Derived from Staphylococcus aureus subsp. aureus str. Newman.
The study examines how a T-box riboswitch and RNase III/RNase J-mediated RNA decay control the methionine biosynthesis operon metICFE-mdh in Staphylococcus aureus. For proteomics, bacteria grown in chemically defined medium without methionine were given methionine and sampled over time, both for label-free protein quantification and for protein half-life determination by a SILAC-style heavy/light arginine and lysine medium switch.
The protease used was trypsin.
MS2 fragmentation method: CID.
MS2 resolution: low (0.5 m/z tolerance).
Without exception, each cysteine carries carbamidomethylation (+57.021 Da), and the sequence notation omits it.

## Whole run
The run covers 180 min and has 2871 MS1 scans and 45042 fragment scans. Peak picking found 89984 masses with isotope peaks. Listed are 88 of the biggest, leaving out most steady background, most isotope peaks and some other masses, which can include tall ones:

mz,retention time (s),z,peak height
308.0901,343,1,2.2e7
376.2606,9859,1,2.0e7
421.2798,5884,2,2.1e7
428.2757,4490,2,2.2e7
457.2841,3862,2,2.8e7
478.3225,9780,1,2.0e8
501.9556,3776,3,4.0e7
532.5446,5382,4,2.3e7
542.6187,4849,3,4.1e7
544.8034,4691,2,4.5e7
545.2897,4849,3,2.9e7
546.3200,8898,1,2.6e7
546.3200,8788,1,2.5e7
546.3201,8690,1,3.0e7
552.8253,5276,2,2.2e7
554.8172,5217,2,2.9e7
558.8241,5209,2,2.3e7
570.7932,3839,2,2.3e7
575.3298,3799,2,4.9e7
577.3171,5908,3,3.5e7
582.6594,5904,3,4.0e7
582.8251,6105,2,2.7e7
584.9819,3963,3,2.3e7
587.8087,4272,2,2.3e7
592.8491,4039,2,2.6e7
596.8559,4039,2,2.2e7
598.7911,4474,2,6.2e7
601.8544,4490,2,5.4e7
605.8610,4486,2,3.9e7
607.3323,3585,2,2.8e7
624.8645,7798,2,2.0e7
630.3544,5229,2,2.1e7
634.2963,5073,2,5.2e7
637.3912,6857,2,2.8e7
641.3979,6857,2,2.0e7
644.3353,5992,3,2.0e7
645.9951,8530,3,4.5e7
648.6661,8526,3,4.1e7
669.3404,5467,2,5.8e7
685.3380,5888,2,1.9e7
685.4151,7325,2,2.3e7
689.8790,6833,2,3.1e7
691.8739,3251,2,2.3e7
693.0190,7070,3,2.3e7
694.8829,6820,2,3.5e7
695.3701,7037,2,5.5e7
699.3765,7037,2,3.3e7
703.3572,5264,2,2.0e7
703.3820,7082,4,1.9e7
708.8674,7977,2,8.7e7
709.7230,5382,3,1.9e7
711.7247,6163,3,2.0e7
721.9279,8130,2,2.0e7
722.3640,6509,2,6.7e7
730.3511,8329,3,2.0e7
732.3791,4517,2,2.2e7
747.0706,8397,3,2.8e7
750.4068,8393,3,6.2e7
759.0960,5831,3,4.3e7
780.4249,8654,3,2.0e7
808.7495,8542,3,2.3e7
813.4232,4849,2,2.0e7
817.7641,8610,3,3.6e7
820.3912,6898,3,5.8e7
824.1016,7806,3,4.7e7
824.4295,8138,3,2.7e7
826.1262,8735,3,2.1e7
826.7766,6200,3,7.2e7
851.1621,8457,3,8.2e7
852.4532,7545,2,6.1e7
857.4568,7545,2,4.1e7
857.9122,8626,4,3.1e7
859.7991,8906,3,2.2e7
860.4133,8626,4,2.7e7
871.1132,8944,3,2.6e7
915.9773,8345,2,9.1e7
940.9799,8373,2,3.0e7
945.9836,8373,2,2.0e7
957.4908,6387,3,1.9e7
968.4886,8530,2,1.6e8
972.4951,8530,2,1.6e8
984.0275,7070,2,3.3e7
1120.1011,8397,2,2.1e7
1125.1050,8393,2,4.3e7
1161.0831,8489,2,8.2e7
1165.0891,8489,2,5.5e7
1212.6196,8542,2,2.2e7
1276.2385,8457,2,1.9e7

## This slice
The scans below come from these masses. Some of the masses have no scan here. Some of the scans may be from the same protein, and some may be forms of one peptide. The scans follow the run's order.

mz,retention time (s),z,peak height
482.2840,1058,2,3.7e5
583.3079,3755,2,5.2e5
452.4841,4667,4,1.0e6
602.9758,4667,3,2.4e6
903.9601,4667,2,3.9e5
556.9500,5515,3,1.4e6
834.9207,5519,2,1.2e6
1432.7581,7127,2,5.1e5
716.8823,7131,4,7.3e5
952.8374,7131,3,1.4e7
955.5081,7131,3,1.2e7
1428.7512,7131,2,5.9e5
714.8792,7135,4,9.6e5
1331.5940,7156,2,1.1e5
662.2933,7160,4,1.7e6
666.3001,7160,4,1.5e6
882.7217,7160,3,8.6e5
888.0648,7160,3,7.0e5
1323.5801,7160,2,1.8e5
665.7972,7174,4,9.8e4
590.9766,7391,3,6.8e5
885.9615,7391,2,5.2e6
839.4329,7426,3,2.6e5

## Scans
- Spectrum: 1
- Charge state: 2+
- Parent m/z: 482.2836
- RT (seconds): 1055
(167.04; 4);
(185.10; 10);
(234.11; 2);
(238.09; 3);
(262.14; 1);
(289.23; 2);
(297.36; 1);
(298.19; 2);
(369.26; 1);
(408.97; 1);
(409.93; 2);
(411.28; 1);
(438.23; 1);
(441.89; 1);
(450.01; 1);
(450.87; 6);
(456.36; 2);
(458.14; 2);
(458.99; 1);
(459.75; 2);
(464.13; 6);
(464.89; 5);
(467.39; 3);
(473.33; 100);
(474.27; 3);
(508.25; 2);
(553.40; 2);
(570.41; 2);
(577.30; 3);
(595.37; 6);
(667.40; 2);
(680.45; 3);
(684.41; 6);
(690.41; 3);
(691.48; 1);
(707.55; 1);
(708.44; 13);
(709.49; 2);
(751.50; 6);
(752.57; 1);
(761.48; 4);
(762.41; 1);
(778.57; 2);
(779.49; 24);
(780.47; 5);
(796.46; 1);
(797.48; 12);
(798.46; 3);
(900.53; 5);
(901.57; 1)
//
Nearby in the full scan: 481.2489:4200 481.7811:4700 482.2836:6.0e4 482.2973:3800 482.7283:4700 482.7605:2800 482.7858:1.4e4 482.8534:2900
Assignment: R(+10)LNNSLAR(+10) - 99%
Labelled peaks: y1 (185.10) | y3 (369.26) | y4 (456.36) | p-H2O++ (473.33) | b4 (508.25) | b5-H2O (577.30) | b5 (595.37) | y6-NH3 (667.40) | a6 (680.45) | y6 (684.41) | b6-H2O (690.41) | b6 (708.44) | b6 M+1 (709.49) | a7 (751.50) | b7-H2O (761.48) | b7 (779.49) | y7 (797.48) | y7 M+1 (798.46)

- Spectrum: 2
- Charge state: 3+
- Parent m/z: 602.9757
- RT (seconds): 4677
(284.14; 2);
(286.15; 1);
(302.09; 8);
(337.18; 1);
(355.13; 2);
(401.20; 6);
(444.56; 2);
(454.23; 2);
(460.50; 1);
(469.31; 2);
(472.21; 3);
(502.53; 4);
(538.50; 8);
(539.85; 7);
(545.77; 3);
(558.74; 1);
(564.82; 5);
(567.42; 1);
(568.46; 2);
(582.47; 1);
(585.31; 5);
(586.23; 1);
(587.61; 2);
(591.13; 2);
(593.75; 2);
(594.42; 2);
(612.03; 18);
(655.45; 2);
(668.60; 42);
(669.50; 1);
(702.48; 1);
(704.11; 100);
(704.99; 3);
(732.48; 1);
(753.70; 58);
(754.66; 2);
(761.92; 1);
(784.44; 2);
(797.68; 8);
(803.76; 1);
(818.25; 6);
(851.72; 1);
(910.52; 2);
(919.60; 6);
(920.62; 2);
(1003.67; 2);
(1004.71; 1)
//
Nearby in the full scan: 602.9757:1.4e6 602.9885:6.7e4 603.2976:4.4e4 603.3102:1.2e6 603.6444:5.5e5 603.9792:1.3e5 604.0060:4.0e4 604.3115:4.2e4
Assignment: DGEVALFRPEENFKR - 99%
Labelled peaks: b3-H2O (284.14) | b3 (302.09) | b4 (401.20) | b5-H2O (454.23) | b5 (472.21) | y8++ (538.50) | y13+++ (545.77) | y14+++ (564.82) | b6 (585.31) | b6 M+1 (586.23) | y9++ (612.03) | y10++ (668.60) | y11++ (704.11) | y12++ (753.70) | y13++ (818.25) | y7 (919.60) | y7 M+1 (920.62)

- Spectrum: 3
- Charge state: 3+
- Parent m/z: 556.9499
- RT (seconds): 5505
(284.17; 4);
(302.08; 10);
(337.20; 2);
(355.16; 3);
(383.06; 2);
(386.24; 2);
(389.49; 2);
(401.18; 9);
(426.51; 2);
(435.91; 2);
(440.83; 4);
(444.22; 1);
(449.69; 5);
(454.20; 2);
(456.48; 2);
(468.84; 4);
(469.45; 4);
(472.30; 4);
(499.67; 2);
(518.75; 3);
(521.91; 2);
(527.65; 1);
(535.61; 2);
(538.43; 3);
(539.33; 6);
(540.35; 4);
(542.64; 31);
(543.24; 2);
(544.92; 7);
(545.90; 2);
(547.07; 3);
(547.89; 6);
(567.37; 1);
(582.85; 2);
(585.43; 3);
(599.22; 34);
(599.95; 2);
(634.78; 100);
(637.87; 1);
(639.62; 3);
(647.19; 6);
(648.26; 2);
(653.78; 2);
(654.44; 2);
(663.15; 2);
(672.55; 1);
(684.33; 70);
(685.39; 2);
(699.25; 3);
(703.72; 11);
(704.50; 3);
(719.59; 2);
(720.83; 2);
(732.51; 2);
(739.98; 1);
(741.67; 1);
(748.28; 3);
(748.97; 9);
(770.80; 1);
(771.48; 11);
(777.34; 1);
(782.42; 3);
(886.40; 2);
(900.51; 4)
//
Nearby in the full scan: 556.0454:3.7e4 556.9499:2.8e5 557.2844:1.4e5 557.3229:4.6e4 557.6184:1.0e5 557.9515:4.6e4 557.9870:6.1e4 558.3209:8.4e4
Relative to scan 2, the neutral mass is about 138.08 Da lighter. Shared peaks include scan 2's b4, b5 and b6. Moved by the same mass, divided by the ion's charge: that scan's y8++ to 469.45 (y7++ here), y9++ to 542.64 (y8++ here), y10++ to 599.22 (y9++ here), y11++ to 634.78 (y10++ here).
Assignment: DGEVALFR(+10)PEENFK(+8) - 99%
Labelled peaks: b3 or y2 (302.08) | b4 (401.18) | b8++ (449.69) | b5-H2O (454.20) | y7++ (469.45) | b5 (472.30) | y8++ (542.64) | b6 (585.43) | y9++ (599.22) | y10++ (634.78) | b12++ or y11++ (684.33) | b7 (732.51) | y12++ or b13-H2O++ (748.97) | y6 (771.48)

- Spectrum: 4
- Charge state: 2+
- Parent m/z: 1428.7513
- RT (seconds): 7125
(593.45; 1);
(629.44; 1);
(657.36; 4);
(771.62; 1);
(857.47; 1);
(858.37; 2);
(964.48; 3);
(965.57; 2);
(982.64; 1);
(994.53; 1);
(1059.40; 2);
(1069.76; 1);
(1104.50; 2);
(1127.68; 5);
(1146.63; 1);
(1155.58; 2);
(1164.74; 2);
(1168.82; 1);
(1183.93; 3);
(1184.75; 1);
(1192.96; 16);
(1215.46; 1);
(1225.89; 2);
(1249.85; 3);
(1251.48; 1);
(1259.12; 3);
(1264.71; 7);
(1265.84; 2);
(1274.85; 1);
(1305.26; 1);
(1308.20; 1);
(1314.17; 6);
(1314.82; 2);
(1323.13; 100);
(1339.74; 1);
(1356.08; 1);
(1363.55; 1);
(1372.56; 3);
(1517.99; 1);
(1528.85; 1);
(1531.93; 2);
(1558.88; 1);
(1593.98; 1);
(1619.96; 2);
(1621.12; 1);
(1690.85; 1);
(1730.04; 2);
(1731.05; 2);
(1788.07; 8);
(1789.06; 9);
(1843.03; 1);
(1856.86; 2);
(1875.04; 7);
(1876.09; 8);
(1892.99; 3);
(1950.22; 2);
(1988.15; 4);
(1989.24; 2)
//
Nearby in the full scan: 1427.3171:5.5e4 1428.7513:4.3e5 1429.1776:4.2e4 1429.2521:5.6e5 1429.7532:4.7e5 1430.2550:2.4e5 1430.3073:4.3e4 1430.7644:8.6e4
Assignment: IVPYGPIEISPAAQGVHYGQSVFEGLK - 99%
Labelled peaks: y5 (593.45) | y9 (964.48) | y9 M+1 (965.57) | y10 (1127.68) | y23-H2O++ (1183.93) | y23++ (1192.96) | y11 (1264.71) | y11 M+1 (1265.84) | y25++ (1323.13) | y26++ (1372.56) | b17 (1730.04) | b17 M+1 (1731.05) | y17 (1788.07) | y17 M+1 (1789.06) | b18 (1892.99) | b19 (1950.22) | y19 (1988.15) | y19 M+1 (1989.24)

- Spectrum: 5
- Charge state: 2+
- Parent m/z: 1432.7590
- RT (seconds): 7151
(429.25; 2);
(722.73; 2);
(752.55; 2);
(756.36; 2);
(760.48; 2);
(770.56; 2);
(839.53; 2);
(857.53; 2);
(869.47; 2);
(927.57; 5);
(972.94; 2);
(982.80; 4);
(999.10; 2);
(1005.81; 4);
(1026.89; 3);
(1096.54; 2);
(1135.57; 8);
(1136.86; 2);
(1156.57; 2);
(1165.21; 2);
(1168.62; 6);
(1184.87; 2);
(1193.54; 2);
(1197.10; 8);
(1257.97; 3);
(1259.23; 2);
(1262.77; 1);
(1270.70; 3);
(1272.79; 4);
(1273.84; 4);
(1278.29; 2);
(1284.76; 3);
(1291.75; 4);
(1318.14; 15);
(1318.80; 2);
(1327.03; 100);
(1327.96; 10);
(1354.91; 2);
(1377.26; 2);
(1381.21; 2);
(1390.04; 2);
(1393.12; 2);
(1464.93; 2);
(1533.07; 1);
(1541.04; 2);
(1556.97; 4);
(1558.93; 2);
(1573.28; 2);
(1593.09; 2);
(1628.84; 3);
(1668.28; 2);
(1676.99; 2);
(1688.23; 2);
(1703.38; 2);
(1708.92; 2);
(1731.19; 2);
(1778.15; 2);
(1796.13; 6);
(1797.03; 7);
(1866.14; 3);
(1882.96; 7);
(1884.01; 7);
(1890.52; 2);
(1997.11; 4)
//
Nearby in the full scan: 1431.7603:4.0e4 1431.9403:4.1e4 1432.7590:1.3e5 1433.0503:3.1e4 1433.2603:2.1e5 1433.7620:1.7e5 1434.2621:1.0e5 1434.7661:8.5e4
Against scan 4, this peptide measures about 8.02 Da heavier. Shifted by that mass, divided by the ion's charge: that scan's y10 to 1135.57, y11 to 1272.79, y17 to 1796.13, y25++ to 1327.03.
Assignment: IVPYGPIEISPAAQGVHYGQSVFEGLK(+8) - 90%
Labelled peaks: b8 (869.47) | b9 (982.80) | y10 (1135.57) | y11 (1272.79) | y11 M+1 (1273.84) | y25-H2O++ (1318.14) | y25++ (1327.03) | y14 (1556.97) | b16 (1593.09) | y17-H2O (1778.15) | y17 (1796.13) | y17 M+1 (1797.03) | y18-NH3 (1866.14) | y18 (1882.96) | y18 M+1 (1884.01)

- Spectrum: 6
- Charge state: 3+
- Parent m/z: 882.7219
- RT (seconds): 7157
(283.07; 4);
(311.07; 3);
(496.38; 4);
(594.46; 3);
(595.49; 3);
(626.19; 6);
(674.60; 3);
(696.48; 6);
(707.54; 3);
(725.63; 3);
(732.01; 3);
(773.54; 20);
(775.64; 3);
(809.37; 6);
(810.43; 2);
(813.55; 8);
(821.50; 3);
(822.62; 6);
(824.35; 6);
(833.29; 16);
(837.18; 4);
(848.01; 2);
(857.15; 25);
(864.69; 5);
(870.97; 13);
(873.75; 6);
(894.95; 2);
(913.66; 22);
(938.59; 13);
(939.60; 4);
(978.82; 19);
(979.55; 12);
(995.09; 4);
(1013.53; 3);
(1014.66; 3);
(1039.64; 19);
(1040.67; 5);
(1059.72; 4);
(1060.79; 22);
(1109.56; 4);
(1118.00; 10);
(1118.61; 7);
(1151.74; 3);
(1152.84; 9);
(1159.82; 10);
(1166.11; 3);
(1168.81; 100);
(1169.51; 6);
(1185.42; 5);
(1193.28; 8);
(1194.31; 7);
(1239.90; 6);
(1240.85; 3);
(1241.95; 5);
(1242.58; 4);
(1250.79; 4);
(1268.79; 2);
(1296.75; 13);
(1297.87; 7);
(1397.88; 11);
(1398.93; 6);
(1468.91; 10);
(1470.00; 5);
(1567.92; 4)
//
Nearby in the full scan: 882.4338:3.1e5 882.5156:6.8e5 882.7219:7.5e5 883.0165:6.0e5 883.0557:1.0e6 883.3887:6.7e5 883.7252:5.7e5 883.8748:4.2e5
Assignment: YFTDYMLSYDYDADKGWHDLK - 99%
Labelled peaks: a2 (283.07) | b2 (311.07) | y11++ (674.60) | y19-H2O+++ (773.54) | y13++ (813.55) | b6 (821.50) | y14++ (857.15) | y15++ (913.66) | y16++ (978.82) | y17++ (1060.79) | y18++ (1118.00) | y19-H2O++ or y19-NH3++ (1159.82) | y19++ (1168.81) | b20++ (1250.79)

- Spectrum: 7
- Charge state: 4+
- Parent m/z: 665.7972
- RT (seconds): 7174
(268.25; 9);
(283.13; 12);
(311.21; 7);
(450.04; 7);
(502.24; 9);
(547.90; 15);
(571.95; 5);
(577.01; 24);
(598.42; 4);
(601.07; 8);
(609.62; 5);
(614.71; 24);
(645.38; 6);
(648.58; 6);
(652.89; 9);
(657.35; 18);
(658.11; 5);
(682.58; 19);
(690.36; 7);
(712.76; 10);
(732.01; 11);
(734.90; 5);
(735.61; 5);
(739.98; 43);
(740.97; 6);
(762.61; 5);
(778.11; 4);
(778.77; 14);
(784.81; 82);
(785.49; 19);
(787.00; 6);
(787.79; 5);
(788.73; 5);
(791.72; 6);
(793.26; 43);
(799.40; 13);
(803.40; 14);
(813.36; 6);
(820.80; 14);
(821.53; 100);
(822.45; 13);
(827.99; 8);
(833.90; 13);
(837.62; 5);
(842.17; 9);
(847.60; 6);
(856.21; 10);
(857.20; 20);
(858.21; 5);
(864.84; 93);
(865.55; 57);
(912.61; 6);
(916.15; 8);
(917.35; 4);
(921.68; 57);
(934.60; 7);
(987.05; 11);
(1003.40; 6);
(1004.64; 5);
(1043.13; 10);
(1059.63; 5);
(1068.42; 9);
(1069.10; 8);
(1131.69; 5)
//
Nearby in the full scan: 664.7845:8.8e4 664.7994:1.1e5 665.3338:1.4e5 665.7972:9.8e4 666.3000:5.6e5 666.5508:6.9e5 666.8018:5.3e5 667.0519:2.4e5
Assignment: YFTDYMLSYDYDAEKGWHDLK - 90%
Labelled peaks: a2 (283.13) | b2 (311.21) | b5 (690.36) | b11++ (732.01) | b6-H2O (803.40) | y13++ (820.80) | b6 (821.53) | b6 M+1 (822.45) | y7-H2O (865.55) | b7 (934.60) | b8-H2O (1003.40)

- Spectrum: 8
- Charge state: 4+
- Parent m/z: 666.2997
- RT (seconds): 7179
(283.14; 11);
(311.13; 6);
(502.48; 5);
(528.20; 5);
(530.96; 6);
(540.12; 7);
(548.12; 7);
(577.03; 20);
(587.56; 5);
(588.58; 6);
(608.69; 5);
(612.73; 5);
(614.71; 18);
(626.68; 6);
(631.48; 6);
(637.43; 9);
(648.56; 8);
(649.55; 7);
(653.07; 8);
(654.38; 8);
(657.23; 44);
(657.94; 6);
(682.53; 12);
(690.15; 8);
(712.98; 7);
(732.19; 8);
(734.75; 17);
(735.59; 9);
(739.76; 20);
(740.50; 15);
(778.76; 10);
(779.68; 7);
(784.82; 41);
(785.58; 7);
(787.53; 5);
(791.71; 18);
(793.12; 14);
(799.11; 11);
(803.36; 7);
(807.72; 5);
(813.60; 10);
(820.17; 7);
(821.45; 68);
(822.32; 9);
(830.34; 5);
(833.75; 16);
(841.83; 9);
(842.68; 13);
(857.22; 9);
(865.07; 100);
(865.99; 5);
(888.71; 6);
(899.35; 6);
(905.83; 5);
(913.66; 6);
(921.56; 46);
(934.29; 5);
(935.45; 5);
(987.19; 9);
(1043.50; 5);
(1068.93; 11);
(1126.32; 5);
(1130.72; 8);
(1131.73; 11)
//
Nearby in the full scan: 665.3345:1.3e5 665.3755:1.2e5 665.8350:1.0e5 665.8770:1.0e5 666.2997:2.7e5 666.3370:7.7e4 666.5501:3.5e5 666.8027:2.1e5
Compared with scan 6, this peptide measures about 16.03 Da heavier. The peaks in common include scan 6's b2. Moved by the same mass, divided by the ion's charge: scan 6's y11++ to 682.53, y14++ to 865.07, y15++ to 921.56, y16++ to 987.19, y17++ to 1068.93.
Assignment: YFTDYMLSYDYDADK(+8)GWHDLK(+8) - 99%
Labelled peaks: a2 (283.14) | b2 (311.13) | y14+++ (577.03) | y15+++ (614.71) | y11++ (682.53) | b5 (690.15) | y12++ (739.76) | y19+++ (784.82) | b19+++ (799.11) | b6-H2O (803.36) | y13++ or b6 (821.45) | y20+++ (833.75) | y14++ (865.07) | y15++ (921.56) | b7 (934.29) | y16++ (987.19) | y17++ (1068.93) | b18-H2O++ (1131.73)

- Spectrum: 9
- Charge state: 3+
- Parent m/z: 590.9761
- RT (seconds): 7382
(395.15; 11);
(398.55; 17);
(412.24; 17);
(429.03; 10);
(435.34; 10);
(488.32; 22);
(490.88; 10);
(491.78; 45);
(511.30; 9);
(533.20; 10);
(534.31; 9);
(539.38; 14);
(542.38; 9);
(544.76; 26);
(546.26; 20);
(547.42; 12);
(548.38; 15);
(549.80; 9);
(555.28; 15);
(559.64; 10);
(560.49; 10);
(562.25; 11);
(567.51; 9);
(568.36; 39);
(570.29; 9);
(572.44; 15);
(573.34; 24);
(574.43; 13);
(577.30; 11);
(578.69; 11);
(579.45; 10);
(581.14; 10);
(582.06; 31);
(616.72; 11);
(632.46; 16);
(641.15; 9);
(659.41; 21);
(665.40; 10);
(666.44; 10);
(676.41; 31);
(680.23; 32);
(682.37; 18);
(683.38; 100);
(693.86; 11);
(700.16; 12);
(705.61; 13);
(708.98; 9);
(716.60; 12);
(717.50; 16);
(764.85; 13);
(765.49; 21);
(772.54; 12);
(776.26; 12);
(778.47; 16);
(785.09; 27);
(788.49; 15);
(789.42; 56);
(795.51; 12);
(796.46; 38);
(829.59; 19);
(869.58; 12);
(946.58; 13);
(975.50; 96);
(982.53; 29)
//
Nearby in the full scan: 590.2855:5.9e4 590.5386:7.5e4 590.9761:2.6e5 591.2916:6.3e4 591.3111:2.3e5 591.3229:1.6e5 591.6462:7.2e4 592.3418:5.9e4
Assignment: LGYDQVLWLDGVEQK(+8) - 99%
Labelled peaks: y3 (412.24) | b8++ (488.32) | y8++ (491.78) | y4 (511.30) | y9++ (548.38) | y5 (568.36) | b5 (577.30) | y6-H2O (665.40) | b6 (676.41) | b12++ (680.23) | y6 (683.38) | b7 (789.42) | y7 (796.46) | y14++ (829.59) | b8 (975.50) | y8 (982.53)

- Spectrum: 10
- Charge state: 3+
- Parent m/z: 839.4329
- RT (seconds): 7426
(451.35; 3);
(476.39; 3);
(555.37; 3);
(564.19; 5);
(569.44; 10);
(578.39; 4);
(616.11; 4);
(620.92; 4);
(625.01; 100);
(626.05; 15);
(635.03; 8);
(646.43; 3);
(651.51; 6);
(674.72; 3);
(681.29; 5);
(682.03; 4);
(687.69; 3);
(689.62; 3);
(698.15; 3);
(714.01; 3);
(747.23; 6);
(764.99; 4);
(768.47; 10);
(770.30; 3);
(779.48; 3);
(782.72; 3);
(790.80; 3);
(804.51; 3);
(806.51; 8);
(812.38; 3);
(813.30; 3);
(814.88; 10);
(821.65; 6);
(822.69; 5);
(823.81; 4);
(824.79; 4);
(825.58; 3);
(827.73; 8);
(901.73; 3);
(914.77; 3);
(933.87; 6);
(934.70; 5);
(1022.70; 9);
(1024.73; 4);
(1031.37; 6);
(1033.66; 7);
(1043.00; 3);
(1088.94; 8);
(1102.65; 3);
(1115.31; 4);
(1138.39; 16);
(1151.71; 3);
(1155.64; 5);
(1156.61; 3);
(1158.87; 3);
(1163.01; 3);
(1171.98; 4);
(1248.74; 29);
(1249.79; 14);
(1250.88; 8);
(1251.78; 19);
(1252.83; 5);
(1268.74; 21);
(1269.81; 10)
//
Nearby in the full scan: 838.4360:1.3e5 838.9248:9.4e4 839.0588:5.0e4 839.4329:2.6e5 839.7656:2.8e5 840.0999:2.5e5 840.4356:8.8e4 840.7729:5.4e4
Assignment: QLVDLEREWVPEGEGQSLYIR - 30%; alternatively QLVDIERDWIPEGEGQSLYIR - 30%; alternatively QLVDLERDWIPEGEGQSLYIR - 30%
Labelled peaks for the leading candidate: y3 (451.35) | b5 (569.44) | y11++ (625.01) | b10++ (635.03) | y5 (651.51) | y6 (779.48) | y9 (1022.70) | b18++ (1033.66) | b19++ (1115.31) | y19++ (1138.39) | y11 (1248.74) | y11 M+1 (1249.79) | b10-NH3 (1251.78) | b10-NH3 M+1 (1252.83) | b10 (1268.74) | b10 M+1 (1269.81)

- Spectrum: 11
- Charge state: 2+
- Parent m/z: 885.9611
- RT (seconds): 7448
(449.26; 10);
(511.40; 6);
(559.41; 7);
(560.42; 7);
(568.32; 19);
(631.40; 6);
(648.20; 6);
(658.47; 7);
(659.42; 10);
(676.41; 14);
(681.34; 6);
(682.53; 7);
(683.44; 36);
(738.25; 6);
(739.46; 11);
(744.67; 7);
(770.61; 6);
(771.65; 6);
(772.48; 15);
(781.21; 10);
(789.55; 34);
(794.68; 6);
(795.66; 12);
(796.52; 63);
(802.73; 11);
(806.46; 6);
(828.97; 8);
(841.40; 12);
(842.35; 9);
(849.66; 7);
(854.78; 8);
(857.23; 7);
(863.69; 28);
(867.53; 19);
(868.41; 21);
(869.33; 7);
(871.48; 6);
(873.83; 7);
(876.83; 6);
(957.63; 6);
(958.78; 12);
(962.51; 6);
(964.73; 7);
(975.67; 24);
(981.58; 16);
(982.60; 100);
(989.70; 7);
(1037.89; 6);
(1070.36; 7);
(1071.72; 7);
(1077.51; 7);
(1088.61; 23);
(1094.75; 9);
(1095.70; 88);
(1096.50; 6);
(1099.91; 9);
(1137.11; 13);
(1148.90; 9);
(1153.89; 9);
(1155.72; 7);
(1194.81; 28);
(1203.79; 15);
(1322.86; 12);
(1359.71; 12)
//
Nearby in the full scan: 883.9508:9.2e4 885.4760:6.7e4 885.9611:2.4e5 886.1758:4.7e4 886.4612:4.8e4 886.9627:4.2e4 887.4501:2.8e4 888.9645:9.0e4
Same neutral mass as scan 9, in a different charge state. Shared peaks include scan 9's b6, b7, b8, y4, y5, y6, y7 and y8.
Assignment: LGYDQVLWLDGVEQK(+8) - 99%
Labelled peaks: b4 (449.26) | y4 (511.40) | b5-H2O (559.41) | b5-NH3 (560.42) | y5 (568.32) | b6-H2O (658.47) | b6-NH3 (659.42) | b6 (676.41) | y6 (683.44) | b7-NH3 (772.48) | b7 (789.55) | y7 (796.52) | b8-H2O (957.63) | y8-H2O (964.73) | b8 (975.67) | y8 (982.60) | b9-NH3 (1071.72) | b9 (1088.61) | y9 (1095.70) | y10 (1194.81) | b10 (1203.79) | y11 (1322.86) | b12 (1359.71)

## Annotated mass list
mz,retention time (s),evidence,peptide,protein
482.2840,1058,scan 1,R(+10)LNNSLAR(+10),ilvE
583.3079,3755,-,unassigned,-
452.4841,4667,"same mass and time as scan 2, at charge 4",DGEVALFRPEENFKR,ilvE
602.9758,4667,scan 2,DGEVALFRPEENFKR,ilvE
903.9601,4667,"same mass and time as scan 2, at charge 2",DGEVALFRPEENFKR,ilvE
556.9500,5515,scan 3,DGEVALFR(+10)PEENFK(+8),ilvE
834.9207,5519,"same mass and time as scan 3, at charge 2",DGEVALFR(+10)PEENFK(+8),ilvE
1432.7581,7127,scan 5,IVPYGPIEISPAAQGVHYGQSVFEGLK(+8),ilvE
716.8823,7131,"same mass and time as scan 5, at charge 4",IVPYGPIEISPAAQGVHYGQSVFEGLK(+8),ilvE
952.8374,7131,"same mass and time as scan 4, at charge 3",IVPYGPIEISPAAQGVHYGQSVFEGLK,ilvE
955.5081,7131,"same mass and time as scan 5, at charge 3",IVPYGPIEISPAAQGVHYGQSVFEGLK(+8),ilvE
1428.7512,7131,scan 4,IVPYGPIEISPAAQGVHYGQSVFEGLK,ilvE
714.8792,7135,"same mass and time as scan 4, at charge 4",IVPYGPIEISPAAQGVHYGQSVFEGLK,ilvE
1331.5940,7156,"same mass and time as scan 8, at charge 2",YFTDYMLSYDYDADK(+8)GWHDLK(+8),ilvE
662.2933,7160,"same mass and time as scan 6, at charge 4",YFTDYMLSYDYDADKGWHDLK,ilvE
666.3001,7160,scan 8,YFTDYMLSYDYDADK(+8)GWHDLK(+8),ilvE
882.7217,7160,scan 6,YFTDYMLSYDYDADKGWHDLK,ilvE
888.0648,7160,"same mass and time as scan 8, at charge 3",YFTDYMLSYDYDADK(+8)GWHDLK(+8),ilvE
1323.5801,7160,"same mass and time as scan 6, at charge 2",YFTDYMLSYDYDADKGWHDLK,ilvE
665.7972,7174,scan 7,YFTDYMLSYDYDAEKGWHDLK,a variant or close relative of ilvE
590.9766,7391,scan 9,LGYDQVLWLDGVEQK(+8),ilvE
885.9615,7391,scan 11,LGYDQVLWLDGVEQK(+8),ilvE
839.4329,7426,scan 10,QLVDLEREWVPEGEGQSLYIR (only a guess),-

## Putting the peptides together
- Scans 1, 2, 3, 4, 5, 6, 7, 8, 9 and 11: 7 peptides of Probable branched-chain-amino-acid aminotransferase (ilvE, P63512) or of its close relatives.